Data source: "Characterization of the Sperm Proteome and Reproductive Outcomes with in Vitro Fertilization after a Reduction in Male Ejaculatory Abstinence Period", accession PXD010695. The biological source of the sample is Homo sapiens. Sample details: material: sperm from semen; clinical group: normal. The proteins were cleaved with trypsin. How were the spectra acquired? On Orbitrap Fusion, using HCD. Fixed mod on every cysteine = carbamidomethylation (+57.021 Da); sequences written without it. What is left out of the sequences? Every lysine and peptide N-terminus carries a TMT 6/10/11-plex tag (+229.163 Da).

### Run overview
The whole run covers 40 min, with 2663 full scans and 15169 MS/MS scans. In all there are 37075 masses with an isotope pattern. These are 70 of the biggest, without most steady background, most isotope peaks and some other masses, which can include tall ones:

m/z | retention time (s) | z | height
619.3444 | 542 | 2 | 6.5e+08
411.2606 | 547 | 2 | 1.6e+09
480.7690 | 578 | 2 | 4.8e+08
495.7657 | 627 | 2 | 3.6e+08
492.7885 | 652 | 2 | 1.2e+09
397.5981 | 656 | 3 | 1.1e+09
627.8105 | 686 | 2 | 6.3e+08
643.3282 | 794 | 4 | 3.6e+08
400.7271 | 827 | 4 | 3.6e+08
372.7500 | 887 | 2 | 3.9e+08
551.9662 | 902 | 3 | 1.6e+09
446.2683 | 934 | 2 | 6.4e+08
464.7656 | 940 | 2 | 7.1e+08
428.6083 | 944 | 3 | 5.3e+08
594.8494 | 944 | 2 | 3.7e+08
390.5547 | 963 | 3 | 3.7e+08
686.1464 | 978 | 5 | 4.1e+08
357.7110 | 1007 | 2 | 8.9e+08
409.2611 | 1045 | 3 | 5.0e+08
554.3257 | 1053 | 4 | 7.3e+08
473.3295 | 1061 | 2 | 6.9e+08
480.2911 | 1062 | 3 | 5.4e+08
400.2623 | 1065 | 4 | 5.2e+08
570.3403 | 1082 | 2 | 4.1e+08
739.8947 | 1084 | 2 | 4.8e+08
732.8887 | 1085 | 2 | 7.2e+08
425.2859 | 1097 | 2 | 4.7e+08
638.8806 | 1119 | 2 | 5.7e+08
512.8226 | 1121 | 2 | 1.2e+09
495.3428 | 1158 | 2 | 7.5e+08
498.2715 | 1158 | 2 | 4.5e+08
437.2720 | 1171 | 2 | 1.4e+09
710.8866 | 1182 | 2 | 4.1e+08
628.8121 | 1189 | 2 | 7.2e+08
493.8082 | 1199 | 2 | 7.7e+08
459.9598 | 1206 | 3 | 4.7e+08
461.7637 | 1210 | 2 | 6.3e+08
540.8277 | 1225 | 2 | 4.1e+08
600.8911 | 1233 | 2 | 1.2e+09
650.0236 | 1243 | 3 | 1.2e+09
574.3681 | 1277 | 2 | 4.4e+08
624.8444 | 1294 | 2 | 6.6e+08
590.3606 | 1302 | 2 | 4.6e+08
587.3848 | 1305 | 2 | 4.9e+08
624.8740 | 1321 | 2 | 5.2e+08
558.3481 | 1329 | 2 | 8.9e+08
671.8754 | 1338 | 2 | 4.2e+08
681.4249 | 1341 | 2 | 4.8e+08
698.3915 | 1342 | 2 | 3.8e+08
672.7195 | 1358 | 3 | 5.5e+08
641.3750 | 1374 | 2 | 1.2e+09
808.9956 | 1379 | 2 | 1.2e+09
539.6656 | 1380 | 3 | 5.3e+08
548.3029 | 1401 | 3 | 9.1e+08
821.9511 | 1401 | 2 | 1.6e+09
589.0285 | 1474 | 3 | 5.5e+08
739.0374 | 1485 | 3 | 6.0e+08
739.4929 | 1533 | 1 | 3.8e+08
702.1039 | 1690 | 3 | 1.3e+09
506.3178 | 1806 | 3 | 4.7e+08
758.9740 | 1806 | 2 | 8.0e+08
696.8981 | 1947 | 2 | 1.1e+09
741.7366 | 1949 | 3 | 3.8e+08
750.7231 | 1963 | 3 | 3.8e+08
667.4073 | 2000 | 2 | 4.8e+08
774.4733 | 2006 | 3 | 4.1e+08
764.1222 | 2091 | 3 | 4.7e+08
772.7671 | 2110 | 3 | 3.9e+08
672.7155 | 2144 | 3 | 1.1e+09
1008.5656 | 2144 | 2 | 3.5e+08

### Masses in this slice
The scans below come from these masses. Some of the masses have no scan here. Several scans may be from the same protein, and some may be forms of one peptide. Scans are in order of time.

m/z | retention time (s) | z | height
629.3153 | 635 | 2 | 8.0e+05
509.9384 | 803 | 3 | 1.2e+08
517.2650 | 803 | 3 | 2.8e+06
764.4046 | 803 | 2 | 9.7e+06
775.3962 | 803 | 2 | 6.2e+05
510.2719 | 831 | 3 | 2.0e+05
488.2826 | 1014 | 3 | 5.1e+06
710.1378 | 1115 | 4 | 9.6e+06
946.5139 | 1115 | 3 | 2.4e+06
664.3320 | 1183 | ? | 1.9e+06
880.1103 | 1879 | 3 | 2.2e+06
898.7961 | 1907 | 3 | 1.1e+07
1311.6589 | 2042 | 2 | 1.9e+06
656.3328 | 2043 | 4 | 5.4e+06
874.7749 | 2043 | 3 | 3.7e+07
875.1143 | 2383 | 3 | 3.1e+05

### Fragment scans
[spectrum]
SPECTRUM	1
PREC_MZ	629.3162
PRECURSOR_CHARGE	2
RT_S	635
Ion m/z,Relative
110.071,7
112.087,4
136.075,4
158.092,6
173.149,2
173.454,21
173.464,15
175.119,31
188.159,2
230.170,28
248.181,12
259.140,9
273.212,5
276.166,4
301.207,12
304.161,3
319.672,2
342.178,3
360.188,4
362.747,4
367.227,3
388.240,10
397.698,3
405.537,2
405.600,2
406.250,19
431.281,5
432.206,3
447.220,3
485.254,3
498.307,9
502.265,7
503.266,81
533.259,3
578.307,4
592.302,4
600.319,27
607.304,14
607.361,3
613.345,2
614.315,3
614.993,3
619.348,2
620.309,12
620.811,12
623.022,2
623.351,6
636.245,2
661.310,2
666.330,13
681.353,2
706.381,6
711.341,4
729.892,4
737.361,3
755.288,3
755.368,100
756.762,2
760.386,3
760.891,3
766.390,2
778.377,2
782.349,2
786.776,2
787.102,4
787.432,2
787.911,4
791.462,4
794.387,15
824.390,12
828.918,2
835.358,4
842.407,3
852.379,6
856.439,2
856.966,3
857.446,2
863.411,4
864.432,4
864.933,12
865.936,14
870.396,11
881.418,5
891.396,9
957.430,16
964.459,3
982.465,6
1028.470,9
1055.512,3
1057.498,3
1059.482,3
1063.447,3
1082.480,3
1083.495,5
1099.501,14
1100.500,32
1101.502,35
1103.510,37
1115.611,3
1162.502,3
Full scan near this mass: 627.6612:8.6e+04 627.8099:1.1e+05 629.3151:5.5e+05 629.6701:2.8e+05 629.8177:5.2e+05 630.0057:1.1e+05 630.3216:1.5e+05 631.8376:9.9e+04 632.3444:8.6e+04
Peptide matches: {"ASN[+0.9840]YQSTTR": 0.99}
Explained peaks: 175.119 -> y1+ | 276.166 -> y2+ | 592.302 -> y5+ | 755.368 -> y6+ | 870.396 -> y7+ | 957.430 -> y8+ | 301.207 -> b1+ | 388.240 -> b2+ | 503.266 -> b3+ | 666.330 -> b4+ | 794.387 -> b5+ | 881.418 -> b6+ | 982.465 -> b7+ | 158.092 -> y1-NH3+ | 259.140 -> y2-NH3+ | 360.188 -> y3-NH3+ | 447.220 -> y4-NH3+ | 737.361 -> y6-H2O+ | 852.379 -> y7-H2O+ | 485.254 -> b3-H2O+ | 863.411 -> b6-H2O+ | 964.459 -> b7-H2O+ | 273.212 -> a1+ | 766.390 -> a5+ | 620.309 -> p-H2O++ | 112.087 -> immonium R-NH3 | 136.075 -> immonium Y | 230.170 -> whole tag | 620.811 -> p-H2O++ isotope

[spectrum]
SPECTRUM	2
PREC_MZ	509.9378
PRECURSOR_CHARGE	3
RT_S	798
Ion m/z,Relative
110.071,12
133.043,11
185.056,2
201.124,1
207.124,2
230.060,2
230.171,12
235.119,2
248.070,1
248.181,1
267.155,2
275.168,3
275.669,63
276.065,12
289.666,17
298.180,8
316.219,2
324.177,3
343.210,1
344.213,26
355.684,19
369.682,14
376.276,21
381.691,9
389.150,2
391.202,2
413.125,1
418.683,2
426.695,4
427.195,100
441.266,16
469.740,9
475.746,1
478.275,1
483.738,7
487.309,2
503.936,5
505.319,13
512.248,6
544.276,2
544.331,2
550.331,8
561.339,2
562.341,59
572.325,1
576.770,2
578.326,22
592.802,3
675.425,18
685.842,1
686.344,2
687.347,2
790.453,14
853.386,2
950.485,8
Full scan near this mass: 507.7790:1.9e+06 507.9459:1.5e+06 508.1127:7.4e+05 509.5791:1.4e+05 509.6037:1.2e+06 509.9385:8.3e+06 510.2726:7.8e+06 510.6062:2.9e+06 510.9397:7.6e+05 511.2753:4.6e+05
Peptide matches: {"NPHCDLGEK": 0.99}
Explained peaks: 376.276 -> y1+ | 505.319 -> y2+ | 562.341 -> y3+ | 675.425 -> y4+ | 790.453 -> y5+ | 950.485 -> y6+ | 475.746 -> y6++ | 544.276 -> y7++ | 592.802 -> y8++ | 344.213 -> b1+ | 441.266 -> b2+ | 578.326 -> b3+ | 289.666 -> b3++ | 369.682 -> b4++ | 853.386 -> b5+ | 427.195 -> b5++ | 483.738 -> b6++ | 512.248 -> b7++ | 576.770 -> b8++ | 487.309 -> y2-H2O+ | 544.331 -> y3-H2O+ | 418.683 -> b5-NH3++ | 316.219 -> a1+ | 550.331 -> a3+ | 503.936 -> p-H2O+++ | 207.124 -> PH-CO internal | 235.119 -> PH internal | 248.070 -> CD-CO internal | 276.065 -> CD internal | 389.150 -> CDL internal | 413.125 -> HCD internal | 110.071 -> immonium H | 133.043 -> immonium C(cam) | 230.171 -> whole tag

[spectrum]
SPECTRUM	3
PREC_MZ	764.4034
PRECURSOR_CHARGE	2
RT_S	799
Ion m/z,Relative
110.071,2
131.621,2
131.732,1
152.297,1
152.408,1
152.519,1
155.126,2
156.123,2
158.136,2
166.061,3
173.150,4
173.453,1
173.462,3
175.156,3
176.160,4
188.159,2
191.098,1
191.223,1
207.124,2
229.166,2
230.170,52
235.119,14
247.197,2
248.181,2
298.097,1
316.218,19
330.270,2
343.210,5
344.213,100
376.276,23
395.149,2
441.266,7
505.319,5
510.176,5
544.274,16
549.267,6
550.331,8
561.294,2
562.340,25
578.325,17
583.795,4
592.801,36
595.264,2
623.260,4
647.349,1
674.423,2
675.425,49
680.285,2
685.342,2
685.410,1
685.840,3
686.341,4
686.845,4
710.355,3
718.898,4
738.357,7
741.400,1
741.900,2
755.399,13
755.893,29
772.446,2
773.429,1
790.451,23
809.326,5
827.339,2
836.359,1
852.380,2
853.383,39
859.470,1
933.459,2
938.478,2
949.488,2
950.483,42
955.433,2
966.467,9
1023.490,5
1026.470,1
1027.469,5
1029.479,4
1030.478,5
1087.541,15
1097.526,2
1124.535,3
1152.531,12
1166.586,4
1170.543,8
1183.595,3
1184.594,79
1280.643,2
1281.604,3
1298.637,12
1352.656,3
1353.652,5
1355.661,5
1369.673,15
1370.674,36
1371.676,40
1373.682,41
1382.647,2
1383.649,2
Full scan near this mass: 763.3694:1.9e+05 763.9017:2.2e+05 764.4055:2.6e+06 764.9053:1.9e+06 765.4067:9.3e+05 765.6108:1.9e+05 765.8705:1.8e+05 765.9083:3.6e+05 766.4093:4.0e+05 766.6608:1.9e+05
The same neutral mass as scan 2, at another charge and at about the same time. The peaks in common include scan 2's y1+, y2+, y3+, y4+, y5+, y6+, y7++ and y8++.
Peptide matches: {"NPHCDLGEK": 0.99}
Explained peaks: 376.276 -> y1+ | 505.319 -> y2+ | 562.340 -> y3+ | 675.425 -> y4+ | 790.451 -> y5+ | 950.483 -> y6+ | 1087.541 -> y7+ | 544.274 -> y7++ | 1184.594 -> y8+ | 592.801 -> y8++ | 344.213 -> b1+ | 441.266 -> b2+ | 578.325 -> b3+ | 738.357 -> b4+ | 853.383 -> b5+ | 966.467 -> b6+ | 1023.490 -> b7+ | 1152.531 -> b8+ | 772.446 -> y5-H2O+ | 773.429 -> y5-NH3+ | 933.459 -> y6-NH3+ | 1166.586 -> y8-H2O+ | 583.795 -> y8-H2O++ | 561.294 -> b3-NH3+ | 836.359 -> b5-NH3+ | 316.218 -> a1+ | 550.331 -> a3+ | 938.478 -> a6+ | 1124.535 -> a8+ | 755.399 -> p-H2O++ | 755.893 -> p-NH3++ | 207.124 -> PH-CO internal | 235.119 -> PH internal | 298.097 -> HC internal | 395.149 -> PHC internal | 510.176 -> PHCD internal | 623.260 -> PHCDL internal | 680.285 -> PHCDLG internal | 110.071 -> immonium H | 230.170 -> whole tag

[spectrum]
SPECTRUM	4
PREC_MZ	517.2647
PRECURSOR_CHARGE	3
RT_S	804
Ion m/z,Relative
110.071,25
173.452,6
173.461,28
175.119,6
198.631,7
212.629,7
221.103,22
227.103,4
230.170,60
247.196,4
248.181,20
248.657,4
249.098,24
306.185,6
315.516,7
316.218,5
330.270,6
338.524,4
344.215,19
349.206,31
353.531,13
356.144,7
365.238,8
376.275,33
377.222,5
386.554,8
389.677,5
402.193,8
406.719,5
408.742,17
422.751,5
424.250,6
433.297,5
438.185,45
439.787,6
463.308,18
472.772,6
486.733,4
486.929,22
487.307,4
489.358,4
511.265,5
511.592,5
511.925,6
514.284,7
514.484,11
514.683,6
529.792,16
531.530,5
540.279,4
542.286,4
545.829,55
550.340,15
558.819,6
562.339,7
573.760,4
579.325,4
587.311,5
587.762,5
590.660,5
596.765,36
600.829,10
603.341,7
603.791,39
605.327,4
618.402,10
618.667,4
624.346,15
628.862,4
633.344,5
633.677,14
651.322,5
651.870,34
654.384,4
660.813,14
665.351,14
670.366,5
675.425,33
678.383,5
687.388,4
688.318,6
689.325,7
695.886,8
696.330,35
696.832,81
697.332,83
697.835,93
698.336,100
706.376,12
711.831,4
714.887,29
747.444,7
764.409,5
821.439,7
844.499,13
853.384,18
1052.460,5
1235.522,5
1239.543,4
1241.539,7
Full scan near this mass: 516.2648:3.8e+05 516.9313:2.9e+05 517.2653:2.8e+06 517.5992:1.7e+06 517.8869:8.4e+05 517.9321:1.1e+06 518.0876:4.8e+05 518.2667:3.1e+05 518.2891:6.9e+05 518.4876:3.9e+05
Compared with scan 3, the neutral mass is about 21.98 Da heavier. The peaks in common include scan 3's b1+, y1+, y3+ and y4+. Moved by the same mass, divided by the ion's charge: scan 3's y8++ to 603.791.
Peptide matches: {"NPHCDLGEK and a sodium ion in place of a proton (+21.982 Da), position not fixed by the fragments": 0.90}
Explained peaks: 376.275 -> y1+ | 562.339 -> y3+ | 675.425 -> y4+ | 406.719 -> y5++ | 486.733 -> y6++ | 603.791 -> y8++ | 344.215 -> b1+ | 438.185 -> b5++ | 587.762 -> b8++ | 487.307 -> y2-H2O+ | 316.218 -> a1+ | 550.340 -> a3+ | 511.265 -> p-H2O+++ | 511.592 -> p-NH3+++ | 110.071 -> immonium H | 230.170 -> whole tag | 511.925 -> p-NH3+++ isotope

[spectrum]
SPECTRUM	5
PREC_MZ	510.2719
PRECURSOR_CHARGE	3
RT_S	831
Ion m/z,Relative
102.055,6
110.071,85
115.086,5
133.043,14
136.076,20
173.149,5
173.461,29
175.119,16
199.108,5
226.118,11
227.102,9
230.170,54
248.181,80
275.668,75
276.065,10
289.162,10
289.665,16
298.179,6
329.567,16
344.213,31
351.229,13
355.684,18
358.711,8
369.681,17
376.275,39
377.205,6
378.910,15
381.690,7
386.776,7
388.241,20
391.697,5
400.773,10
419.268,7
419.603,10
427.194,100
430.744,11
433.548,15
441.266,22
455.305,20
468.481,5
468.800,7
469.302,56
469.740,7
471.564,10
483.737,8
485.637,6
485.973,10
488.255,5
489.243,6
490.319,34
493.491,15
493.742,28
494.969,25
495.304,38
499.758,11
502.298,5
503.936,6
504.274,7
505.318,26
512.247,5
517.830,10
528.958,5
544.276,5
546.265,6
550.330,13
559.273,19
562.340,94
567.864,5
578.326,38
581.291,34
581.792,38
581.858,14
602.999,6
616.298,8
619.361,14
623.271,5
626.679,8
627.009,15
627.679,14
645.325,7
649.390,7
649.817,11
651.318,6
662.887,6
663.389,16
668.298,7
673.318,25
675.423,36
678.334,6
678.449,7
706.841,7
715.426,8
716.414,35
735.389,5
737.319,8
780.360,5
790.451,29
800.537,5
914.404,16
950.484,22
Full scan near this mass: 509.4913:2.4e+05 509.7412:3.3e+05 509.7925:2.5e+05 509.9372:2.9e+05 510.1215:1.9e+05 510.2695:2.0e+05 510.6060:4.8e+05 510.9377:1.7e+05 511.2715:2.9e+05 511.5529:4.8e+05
Peptide matches: {"NPHCDLGEK isolated at M+1": 0.99}
Explained peaks: 376.275 -> y1+ | 505.318 -> y2+ | 562.340 -> y3+ | 675.423 -> y4+ | 790.451 -> y5+ | 950.484 -> y6+ | 544.276 -> y7++ | 344.213 -> b1+ | 441.266 -> b2+ | 578.326 -> b3+ | 289.665 -> b3++ | 369.681 -> b4++ | 427.194 -> b5++ | 483.737 -> b6++ | 512.247 -> b7++ | 550.330 -> a3+ | 503.936 -> p-H2O+++ | 102.055 -> immonium E | 110.071 -> immonium H | 133.043 -> immonium C(cam) | 230.170 -> whole tag | 504.274 -> p-H2O+++ isotope

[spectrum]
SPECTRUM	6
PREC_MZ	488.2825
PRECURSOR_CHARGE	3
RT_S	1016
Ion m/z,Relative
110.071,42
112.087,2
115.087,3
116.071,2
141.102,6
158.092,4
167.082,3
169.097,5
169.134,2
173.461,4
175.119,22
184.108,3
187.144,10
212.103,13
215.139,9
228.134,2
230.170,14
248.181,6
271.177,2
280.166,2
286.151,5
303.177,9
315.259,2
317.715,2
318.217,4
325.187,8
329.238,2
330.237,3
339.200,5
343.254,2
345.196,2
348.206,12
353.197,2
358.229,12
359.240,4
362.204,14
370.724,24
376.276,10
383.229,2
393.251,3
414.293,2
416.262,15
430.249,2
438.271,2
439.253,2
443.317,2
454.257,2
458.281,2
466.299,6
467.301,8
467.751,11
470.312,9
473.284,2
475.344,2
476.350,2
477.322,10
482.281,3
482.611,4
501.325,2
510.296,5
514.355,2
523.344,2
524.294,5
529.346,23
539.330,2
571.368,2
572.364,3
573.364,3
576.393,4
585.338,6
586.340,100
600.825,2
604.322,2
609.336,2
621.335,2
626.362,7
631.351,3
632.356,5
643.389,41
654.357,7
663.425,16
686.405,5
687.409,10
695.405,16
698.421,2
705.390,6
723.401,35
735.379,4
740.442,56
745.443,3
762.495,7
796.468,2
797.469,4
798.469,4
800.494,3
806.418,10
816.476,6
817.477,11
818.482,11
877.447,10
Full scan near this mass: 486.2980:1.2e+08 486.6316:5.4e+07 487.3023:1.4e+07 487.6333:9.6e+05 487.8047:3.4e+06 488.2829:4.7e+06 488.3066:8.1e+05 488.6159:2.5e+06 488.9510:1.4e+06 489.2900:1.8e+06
Peptide matches: {"QLDHPNLIQR": 0.99}
Explained peaks: 175.119 -> y1+ | 303.177 -> y2+ | 416.262 -> y3+ | 529.346 -> y4+ | 643.389 -> y5+ | 740.442 -> y6+ | 370.724 -> y6++ | 439.253 -> y7++ | 358.229 -> b1+ | 586.340 -> b3+ | 723.401 -> b4+ | 362.204 -> b4++ | 467.751 -> b6++ | 524.294 -> b7++ | 158.092 -> y1-NH3+ | 286.151 -> y2-NH3+ | 626.362 -> y5-NH3+ | 705.390 -> b4-H2O+ | 353.197 -> b4-H2O++ | 330.237 -> a1+ | 443.317 -> a2+ | 695.405 -> a4+ | 482.281 -> p-H2O+++ | 482.611 -> p-NH3+++ | 184.108 -> PN-CO internal | 212.103 -> PN internal | 228.134 -> NL internal | 325.187 -> PNL internal | 438.271 -> PNLI internal | 110.071 -> immonium H | 112.087 -> immonium R-NH3 | 230.170 -> whole tag

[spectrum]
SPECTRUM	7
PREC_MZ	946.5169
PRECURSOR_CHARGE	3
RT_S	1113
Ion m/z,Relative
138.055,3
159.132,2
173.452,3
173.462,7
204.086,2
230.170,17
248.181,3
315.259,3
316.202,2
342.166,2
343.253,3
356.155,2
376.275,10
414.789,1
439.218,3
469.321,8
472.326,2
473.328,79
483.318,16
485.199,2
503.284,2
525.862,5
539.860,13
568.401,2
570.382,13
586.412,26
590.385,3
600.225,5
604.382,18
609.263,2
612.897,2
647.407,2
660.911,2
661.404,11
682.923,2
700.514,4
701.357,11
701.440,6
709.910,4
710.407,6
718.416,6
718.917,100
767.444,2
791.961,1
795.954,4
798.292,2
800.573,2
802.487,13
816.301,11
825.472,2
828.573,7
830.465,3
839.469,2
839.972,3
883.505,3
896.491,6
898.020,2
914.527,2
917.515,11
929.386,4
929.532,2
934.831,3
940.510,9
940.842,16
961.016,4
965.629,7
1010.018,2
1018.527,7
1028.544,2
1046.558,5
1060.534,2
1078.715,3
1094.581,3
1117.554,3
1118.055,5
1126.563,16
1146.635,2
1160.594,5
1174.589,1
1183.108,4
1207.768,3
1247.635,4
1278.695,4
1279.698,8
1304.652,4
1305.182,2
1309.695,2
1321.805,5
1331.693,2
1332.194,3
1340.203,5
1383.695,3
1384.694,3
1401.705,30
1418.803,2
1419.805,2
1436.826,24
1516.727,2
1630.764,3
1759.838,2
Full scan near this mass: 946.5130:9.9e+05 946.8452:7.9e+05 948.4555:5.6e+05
Peptide matches: {"IKQHLENDPGSNEDTDIPK": 0.99}
Explained peaks: 376.275 -> y1+ | 473.328 -> y2+ | 586.412 -> y3+ | 701.440 -> y4+ | 802.487 -> y5+ | 917.515 -> y6+ | 1046.558 -> y7+ | 1160.594 -> y8+ | 1247.635 -> y9+ | 1304.652 -> y10+ | 1401.705 -> y11+ | 701.357 -> y11++ | 1516.727 -> y12+ | 1630.764 -> y13+ | 343.253 -> b1+ | 700.514 -> b2+ | 828.573 -> b3+ | 414.789 -> b3++ | 965.629 -> b4+ | 483.318 -> b4++ | 1078.715 -> b5+ | 539.860 -> b5++ | 604.382 -> b6++ | 1321.805 -> b7+ | 661.404 -> b7++ | 1436.826 -> b8+ | 718.917 -> b8++ | 767.444 -> b9++ | 795.954 -> b10++ | 839.469 -> b11++ | 896.491 -> b12++ | 961.016 -> b13++ | 1018.527 -> b14++ | 1126.563 -> b16++ | 1183.108 -> b17++ | 568.401 -> y3-H2O+ | 1028.544 -> y7-H2O+ | 1383.695 -> y11-H2O+ | 1418.803 -> b8-H2O+ | 1419.805 -> b8-NH3+ | 709.910 -> b8-H2O++ | 710.407 -> b8-NH3++ | 830.465 -> b11-H2O++ | 1010.018 -> b14-NH3++ | 1060.534 -> b15-NH3++ | 1117.554 -> b16-H2O++ | 1118.055 -> b16-NH3++ | 1174.589 -> b17-NH3++ | 315.259 -> a1+ | 800.573 -> a3+ | 940.510 -> p-H2O+++ | 940.842 -> p-NH3+++ | 356.155 -> PGSN internal | 485.199 -> PGSNE internal | 600.225 -> PGSNED internal | 230.170 -> whole tag | 839.972 -> b11++ isotope | 1384.694 -> y11-H2O+ isotope

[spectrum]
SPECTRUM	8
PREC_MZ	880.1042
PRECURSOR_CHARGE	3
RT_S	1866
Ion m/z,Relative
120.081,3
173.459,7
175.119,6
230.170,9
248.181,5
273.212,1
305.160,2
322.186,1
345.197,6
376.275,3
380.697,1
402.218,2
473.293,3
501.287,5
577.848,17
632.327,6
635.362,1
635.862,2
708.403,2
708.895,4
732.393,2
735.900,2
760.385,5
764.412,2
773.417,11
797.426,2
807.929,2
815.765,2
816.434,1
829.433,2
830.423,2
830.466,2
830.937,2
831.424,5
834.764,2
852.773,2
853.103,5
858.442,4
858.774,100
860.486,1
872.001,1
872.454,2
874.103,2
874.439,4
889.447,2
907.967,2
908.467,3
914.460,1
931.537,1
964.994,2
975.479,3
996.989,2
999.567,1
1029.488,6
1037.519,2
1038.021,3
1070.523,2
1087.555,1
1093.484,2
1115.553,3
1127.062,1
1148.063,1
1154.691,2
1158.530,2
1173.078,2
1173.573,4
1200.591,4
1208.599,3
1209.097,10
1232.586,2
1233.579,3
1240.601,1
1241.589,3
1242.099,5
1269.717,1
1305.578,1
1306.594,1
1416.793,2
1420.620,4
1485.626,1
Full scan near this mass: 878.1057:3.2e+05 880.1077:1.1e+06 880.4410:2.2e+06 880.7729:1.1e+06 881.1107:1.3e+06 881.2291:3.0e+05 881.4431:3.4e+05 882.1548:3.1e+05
Peptide matches: {"DGVMQAM[+15.9949]DEFDKSQFLFR": 0.99}
Explained peaks: 175.119 -> y1+ | 322.186 -> y2+ | 797.426 -> y6+ | 1154.691 -> y7+ | 577.848 -> y7++ | 1269.717 -> y8+ | 635.362 -> y8++ | 1416.793 -> y9+ | 708.895 -> y9++ | 773.417 -> y10++ | 830.937 -> y11++ | 345.197 -> b1+ | 402.218 -> b2+ | 501.287 -> b3+ | 632.327 -> b4+ | 760.385 -> b5+ | 831.424 -> b6+ | 1093.484 -> b8+ | 305.160 -> y2-NH3+ | 764.412 -> y10-H2O++ | 914.460 -> b7-CH4SO+ | 1029.488 -> b8-CH4SO+ | 1158.530 -> b9-CH4SO+ | 1420.620 -> b11-CH4SO+ | 473.293 -> a3+ | 732.393 -> a5+ | 858.774 -> p-CH4SO+++ | 874.103 -> p-H2O+++ | 120.081 -> immonium F | 230.170 -> whole tag | 635.862 -> y8++ isotope | 874.439 -> p-H2O+++ isotope

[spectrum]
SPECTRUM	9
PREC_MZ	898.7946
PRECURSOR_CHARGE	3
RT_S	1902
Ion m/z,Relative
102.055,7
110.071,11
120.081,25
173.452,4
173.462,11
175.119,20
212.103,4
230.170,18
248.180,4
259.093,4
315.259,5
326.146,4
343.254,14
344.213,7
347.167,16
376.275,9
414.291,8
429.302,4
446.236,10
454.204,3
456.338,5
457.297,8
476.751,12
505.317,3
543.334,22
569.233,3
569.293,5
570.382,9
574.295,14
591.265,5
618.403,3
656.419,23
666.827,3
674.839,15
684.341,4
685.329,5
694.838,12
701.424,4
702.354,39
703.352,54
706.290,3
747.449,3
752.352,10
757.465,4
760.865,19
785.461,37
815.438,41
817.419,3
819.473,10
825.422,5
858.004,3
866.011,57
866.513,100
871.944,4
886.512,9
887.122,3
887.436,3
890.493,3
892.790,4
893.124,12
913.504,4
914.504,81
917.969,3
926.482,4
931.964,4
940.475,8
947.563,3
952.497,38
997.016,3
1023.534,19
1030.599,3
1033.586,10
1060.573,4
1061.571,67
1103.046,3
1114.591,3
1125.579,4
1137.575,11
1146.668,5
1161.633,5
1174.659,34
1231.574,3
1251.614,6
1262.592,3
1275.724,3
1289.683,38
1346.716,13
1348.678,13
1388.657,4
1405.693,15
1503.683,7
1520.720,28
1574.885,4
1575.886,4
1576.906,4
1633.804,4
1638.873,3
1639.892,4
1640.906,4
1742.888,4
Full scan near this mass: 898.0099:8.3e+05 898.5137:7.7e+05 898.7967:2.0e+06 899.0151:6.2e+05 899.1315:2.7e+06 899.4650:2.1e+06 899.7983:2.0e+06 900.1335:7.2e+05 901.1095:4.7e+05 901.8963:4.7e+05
Peptide matches: no reliable match
Seems to contain ions of: NILMM[+15.9949]TVELEK/2 at m/z 898.01, with 376.275 -> y1+ | 457.297 -> b2+ | 505.317 -> y2+ | 570.382 -> b3+ | 618.403 -> y3+ | 701.424 -> b4+ | 747.449 -> y4+ | 947.563 -> y6+

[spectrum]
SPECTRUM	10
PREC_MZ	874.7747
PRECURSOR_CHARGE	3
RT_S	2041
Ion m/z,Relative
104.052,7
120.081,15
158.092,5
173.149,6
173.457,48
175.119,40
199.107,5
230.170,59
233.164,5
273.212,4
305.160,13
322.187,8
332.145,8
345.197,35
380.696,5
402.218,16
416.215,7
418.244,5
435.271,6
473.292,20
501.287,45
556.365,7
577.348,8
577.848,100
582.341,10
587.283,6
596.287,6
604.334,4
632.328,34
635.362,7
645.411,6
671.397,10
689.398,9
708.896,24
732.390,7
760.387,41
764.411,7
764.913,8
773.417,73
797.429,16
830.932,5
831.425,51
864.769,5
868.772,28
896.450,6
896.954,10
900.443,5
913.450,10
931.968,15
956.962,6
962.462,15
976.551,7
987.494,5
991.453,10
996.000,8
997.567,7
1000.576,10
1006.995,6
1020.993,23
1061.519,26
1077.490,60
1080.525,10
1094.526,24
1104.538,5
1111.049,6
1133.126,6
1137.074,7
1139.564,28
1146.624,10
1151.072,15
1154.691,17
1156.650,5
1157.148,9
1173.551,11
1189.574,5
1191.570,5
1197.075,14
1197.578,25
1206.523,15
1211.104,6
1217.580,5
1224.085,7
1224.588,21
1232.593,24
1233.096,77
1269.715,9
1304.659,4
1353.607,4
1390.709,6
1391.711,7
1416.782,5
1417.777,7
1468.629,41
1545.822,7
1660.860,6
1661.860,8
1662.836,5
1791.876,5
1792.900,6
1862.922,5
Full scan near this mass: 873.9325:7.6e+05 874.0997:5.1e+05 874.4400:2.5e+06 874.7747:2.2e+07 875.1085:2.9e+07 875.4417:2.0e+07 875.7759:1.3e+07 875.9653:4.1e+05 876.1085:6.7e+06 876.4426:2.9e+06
Compared with scan 8, the neutral mass is about 15.99 Da lighter. Shared peaks include that scan's y7+, y7++, y8+, y8++, y9+, y9++, y10++ and y11++. Shifted by that mass: that scan's b8+ to 1077.490.
Peptide matches: {"DGVMQAMDEFDKSQFLFR": 0.99}
Explained peaks: 175.119 -> y1+ | 322.187 -> y2+ | 435.271 -> y3+ | 582.341 -> y4+ | 797.429 -> y6+ | 1154.691 -> y7+ | 577.848 -> y7++ | 1269.715 -> y8+ | 635.362 -> y8++ | 1416.782 -> y9+ | 708.896 -> y9++ | 1545.822 -> y10+ | 773.417 -> y10++ | 1660.860 -> y11+ | 830.932 -> y11++ | 896.450 -> y12++ | 1862.922 -> y13+ | 931.968 -> y13++ | 996.000 -> y14++ | 1061.519 -> y15++ | 1111.049 -> y16++ | 1139.564 -> y17++ | 345.197 -> b1+ | 402.218 -> b2+ | 501.287 -> b3+ | 632.328 -> b4+ | 760.387 -> b5+ | 831.425 -> b6+ | 962.462 -> b7+ | 1077.490 -> b8+ | 1206.523 -> b9+ | 1353.607 -> b10+ | 1468.629 -> b11+ | 913.450 -> b12++ | 956.962 -> b13++ | 1020.993 -> b14++ | 1094.526 -> b15++ | 1151.072 -> b16++ | 158.092 -> y1-NH3+ | 305.160 -> y2-NH3+ | 418.244 -> y3-NH3+ | 764.411 -> y10-H2O++ | 987.494 -> y14-NH3++ | 473.292 -> a3+ | 604.334 -> a4+ | 732.390 -> a5+ | 868.772 -> p-H2O+++ | 104.052 -> immonium M | 120.081 -> immonium F | 230.170 -> whole tag | 764.913 -> y10-H2O++ isotope | 896.954 -> y12++ isotope | 1417.777 -> y9+ isotope | 1661.860 -> y11+ isotope

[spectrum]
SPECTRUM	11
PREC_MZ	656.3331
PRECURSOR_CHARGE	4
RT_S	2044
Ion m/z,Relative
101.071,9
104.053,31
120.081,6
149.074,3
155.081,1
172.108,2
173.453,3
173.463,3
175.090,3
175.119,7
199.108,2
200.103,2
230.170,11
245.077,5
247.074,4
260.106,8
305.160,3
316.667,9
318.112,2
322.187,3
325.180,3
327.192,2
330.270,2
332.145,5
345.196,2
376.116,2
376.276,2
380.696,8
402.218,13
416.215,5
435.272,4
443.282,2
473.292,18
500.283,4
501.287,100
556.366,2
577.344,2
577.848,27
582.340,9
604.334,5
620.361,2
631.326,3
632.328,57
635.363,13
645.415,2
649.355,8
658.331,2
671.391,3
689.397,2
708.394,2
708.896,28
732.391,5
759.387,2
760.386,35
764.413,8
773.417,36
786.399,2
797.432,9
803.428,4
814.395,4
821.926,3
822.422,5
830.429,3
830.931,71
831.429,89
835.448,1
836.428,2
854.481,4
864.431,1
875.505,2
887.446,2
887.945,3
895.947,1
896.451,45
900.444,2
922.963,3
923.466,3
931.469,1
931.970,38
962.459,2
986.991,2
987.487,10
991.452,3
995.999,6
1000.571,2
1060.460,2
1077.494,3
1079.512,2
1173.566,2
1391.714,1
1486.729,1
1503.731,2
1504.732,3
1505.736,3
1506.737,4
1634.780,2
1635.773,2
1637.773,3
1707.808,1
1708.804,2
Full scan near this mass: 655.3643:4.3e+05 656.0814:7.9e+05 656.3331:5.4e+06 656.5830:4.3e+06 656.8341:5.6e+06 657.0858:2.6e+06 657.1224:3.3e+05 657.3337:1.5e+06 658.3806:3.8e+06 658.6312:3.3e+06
The same neutral mass as scan 10, in a different charge state and at about the same time. Shared peaks include that scan's y7++, y8++, y9++, y10++, y11++, y12++, y13++ and y14++.
Peptide matches: {"DGVMQAMDEFDKSQFLFR": 0.99}
Explained peaks: 175.119 -> y1+ | 322.187 -> y2+ | 435.272 -> y3+ | 582.340 -> y4+ | 797.432 -> y6+ | 577.848 -> y7++ | 635.363 -> y8++ | 708.896 -> y9++ | 773.417 -> y10++ | 830.931 -> y11++ | 896.451 -> y12++ | 931.970 -> y13++ | 995.999 -> y14++ | 345.196 -> b1+ | 402.218 -> b2+ | 501.287 -> b3+ | 632.328 -> b4+ | 760.386 -> b5+ | 831.429 -> b6+ | 962.459 -> b7+ | 1077.494 -> b8+ | 305.160 -> y2-NH3+ | 764.413 -> y10-H2O++ | 821.926 -> y11-H2O++ | 822.422 -> y11-NH3++ | 887.446 -> y12-H2O++ | 887.945 -> y12-NH3++ | 922.963 -> y13-H2O++ | 986.991 -> y14-H2O++ | 987.487 -> y14-NH3++ | 814.395 -> b6-NH3+ | 1060.460 -> b8-NH3+ | 473.292 -> a3+ | 604.334 -> a4+ | 732.391 -> a5+ | 803.428 -> a6+ | 172.108 -> QA-CO internal | 200.103 -> QA internal | 245.077 -> DE internal | 247.074 -> MD internal | 260.106 -> MQ internal | 318.112 -> AMD internal | 376.116 -> MDE internal | 620.361 -> FDK internal | 101.071 -> immonium Q | 104.053 -> immonium M | 120.081 -> immonium F | 230.170 -> whole tag | 923.466 -> y13-H2O++ isotope

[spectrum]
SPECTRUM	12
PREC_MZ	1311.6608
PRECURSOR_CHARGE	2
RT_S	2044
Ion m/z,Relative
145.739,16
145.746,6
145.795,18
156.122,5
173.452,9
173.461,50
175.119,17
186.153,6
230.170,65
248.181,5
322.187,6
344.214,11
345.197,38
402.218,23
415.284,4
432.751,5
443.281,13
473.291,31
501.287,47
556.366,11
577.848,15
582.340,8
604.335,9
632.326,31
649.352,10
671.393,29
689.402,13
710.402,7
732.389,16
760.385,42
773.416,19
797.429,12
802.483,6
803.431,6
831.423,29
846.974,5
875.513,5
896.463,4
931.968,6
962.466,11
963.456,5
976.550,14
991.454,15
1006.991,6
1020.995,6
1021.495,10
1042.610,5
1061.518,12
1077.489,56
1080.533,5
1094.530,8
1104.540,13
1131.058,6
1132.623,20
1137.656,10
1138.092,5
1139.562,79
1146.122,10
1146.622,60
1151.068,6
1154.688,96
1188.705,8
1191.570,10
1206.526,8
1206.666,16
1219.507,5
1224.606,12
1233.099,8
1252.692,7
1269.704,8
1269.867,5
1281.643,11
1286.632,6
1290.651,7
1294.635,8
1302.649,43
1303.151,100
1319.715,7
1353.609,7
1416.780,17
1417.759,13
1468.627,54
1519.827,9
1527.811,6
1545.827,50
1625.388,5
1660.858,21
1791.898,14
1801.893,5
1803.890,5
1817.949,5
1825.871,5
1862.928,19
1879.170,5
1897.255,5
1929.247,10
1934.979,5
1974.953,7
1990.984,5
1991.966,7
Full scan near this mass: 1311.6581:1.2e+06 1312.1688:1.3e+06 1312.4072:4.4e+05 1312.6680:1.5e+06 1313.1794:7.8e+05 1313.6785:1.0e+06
The same neutral mass as scan 11, in a different charge state and at about the same time. The peaks in common include scan 11's b7+, b8+, y1+, y2+, y4+, y6+, y10++ and y13++.
Peptide matches: {"DGVMQAMDEFDKSQFLFR": 0.99}
Explained peaks: 175.119 -> y1+ | 322.187 -> y2+ | 582.340 -> y4+ | 710.402 -> y5+ | 797.429 -> y6+ | 1154.688 -> y7+ | 1269.704 -> y8+ | 1416.780 -> y9+ | 1545.827 -> y10+ | 773.416 -> y10++ | 1660.858 -> y11+ | 1791.898 -> y12+ | 1862.928 -> y13+ | 931.968 -> y13++ | 1990.984 -> y14+ | 1061.518 -> y15++ | 1139.562 -> y17++ | 345.197 -> b1+ | 402.218 -> b2+ | 501.287 -> b3+ | 632.326 -> b4+ | 760.385 -> b5+ | 831.423 -> b6+ | 962.466 -> b7+ | 1077.489 -> b8+ | 1206.526 -> b9+ | 1353.609 -> b10+ | 1468.627 -> b11+ | 1825.871 -> b12+ | 1020.995 -> b14++ | 1094.530 -> b15++ | 1151.068 -> b16++ | 1224.606 -> b17++ | 1137.656 -> y7-NH3+ | 1252.692 -> y8-NH3+ | 1527.811 -> y10-H2O+ | 1131.058 -> y17-NH3++ | 473.291 -> a3+ | 604.335 -> a4+ | 732.389 -> a5+ | 803.431 -> a6+ | 1302.649 -> p-H2O++ | 1303.151 -> p-NH3++ | 230.170 -> whole tag | 1021.495 -> b14++ isotope

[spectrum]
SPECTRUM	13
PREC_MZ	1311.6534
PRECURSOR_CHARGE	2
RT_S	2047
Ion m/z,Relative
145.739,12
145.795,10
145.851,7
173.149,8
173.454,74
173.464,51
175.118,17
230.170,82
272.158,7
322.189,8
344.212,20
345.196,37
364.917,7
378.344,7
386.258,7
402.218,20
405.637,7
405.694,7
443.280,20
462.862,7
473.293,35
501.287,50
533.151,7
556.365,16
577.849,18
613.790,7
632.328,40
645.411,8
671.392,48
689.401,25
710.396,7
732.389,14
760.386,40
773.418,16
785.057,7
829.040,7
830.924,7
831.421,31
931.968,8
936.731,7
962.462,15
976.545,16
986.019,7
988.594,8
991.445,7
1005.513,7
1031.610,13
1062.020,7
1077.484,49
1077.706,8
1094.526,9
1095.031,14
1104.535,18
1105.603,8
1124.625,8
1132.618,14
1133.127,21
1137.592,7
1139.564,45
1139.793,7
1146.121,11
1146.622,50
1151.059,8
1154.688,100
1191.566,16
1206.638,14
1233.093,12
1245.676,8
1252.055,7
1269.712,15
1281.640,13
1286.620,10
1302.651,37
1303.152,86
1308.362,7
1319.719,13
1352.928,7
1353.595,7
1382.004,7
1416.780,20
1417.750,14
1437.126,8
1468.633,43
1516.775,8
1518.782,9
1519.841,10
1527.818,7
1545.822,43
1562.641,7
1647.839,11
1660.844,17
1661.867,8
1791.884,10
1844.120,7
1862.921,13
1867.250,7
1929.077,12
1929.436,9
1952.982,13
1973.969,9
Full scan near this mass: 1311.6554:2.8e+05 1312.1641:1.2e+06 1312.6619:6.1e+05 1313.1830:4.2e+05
The same neutral mass as scan 10, in a different charge state and at about the same time. Shared peaks include that scan's y9+, y10+, y10++, y11+, y11++, y13+, y13++ and y17++.
Peptide matches: {"DGVMQAMDEFDKSQFLFR": 0.90}
Explained peaks: 175.118 -> y1+ | 322.189 -> y2+ | 710.396 -> y5+ | 1154.688 -> y7+ | 1269.712 -> y8+ | 1416.780 -> y9+ | 1545.822 -> y10+ | 773.418 -> y10++ | 1660.844 -> y11+ | 830.924 -> y11++ | 1791.884 -> y12+ | 1862.921 -> y13+ | 931.968 -> y13++ | 1139.564 -> y17++ | 345.196 -> b1+ | 402.218 -> b2+ | 501.287 -> b3+ | 632.328 -> b4+ | 760.386 -> b5+ | 831.421 -> b6+ | 962.462 -> b7+ | 1077.484 -> b8+ | 1353.595 -> b10+ | 1468.633 -> b11+ | 1094.526 -> b15++ | 1151.059 -> b16++ | 1527.818 -> y10-H2O+ | 1973.969 -> y14-NH3+ | 473.293 -> a3+ | 732.389 -> a5+ | 1302.651 -> p-H2O++ | 1303.152 -> p-NH3++ | 230.170 -> whole tag | 1095.031 -> b15++ isotope

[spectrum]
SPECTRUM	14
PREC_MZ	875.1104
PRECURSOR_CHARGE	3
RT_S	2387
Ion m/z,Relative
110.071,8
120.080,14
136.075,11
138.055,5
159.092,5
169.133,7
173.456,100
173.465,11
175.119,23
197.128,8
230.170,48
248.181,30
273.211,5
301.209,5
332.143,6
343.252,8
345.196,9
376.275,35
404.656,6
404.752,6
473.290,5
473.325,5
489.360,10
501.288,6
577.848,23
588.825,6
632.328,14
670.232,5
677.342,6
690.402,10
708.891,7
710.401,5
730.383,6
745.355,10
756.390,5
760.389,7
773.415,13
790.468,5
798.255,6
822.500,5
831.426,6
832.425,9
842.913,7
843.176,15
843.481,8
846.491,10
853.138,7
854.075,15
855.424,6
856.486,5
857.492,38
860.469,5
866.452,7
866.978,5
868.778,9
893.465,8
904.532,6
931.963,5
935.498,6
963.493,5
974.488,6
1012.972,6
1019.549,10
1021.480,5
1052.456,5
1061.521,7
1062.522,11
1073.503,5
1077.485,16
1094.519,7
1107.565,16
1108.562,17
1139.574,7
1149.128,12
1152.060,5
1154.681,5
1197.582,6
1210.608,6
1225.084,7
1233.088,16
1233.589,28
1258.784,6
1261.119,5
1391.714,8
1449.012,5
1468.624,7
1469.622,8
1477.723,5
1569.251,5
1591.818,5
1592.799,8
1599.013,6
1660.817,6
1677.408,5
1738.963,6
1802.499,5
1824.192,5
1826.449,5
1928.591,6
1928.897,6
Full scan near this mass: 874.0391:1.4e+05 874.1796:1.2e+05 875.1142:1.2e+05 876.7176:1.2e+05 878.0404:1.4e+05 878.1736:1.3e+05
Peptide matches: {"DGVMQAMDEFDKSQFLFR isolated at M+1": 0.99}
Explained peaks: 175.119 -> y1+ | 710.401 -> y5+ | 1154.681 -> y7+ | 577.848 -> y7++ | 708.891 -> y9++ | 773.415 -> y10++ | 931.963 -> y13++ | 1061.521 -> y15++ | 1139.574 -> y17++ | 345.196 -> b1+ | 501.288 -> b3+ | 632.328 -> b4+ | 760.389 -> b5+ | 831.426 -> b6+ | 1077.485 -> b8+ | 1468.624 -> b11+ | 1094.519 -> b15++ | 473.290 -> a3+ | 868.778 -> p-H2O+++ | 120.080 -> immonium F | 230.170 -> whole tag | 832.425 -> b6+ isotope | 1469.622 -> b11+ isotope

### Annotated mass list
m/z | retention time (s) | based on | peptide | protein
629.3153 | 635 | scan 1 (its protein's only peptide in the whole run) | ASN[+0.9840]YQSTTR | CFAP20 (rests on one peptide)
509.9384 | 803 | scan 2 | NPHCDLGEK | CIMIP2A
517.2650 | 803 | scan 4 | NPHCDLGEK, carrying a sodium ion in place of a proton (+21.982 Da) at an undetermined site | CIMIP2A
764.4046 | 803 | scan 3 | NPHCDLGEK | CIMIP2A
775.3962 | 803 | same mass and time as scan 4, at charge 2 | NPHCDLGEK plus a sodium ion in place of a proton (+21.982 Da), site not determined | CIMIP2A
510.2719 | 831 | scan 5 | NPHCDLGEK isolated at M+1 | CIMIP2A
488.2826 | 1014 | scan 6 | QLDHPNLIQR | CIMIP2A
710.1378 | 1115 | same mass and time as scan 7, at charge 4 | IKQHLENDPGSNEDTDIPK | TXNL1
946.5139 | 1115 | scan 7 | IKQHLENDPGSNEDTDIPK | TXNL1
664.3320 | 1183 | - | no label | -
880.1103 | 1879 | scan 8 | DGVMQAM[+15.9949]DEFDKSQFLFR | CIMIP2A
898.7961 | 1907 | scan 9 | no label | -
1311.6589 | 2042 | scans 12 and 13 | DGVMQAMDEFDKSQFLFR | CIMIP2A
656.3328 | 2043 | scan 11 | DGVMQAMDEFDKSQFLFR | CIMIP2A
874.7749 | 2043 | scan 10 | DGVMQAMDEFDKSQFLFR | CIMIP2A
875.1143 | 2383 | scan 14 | DGVMQAMDEFDKSQFLFR isolated at M+1 | CIMIP2A

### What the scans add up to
- Scans 2, 3, 4, 5, 6, 8, 10, 11, 12, 13 and 14: 3 peptides of Ciliary microtubule inner protein 2A (CIMIP2A, Q6J272). These scans cover residues 204-213 and 236-262 of its 317 residues.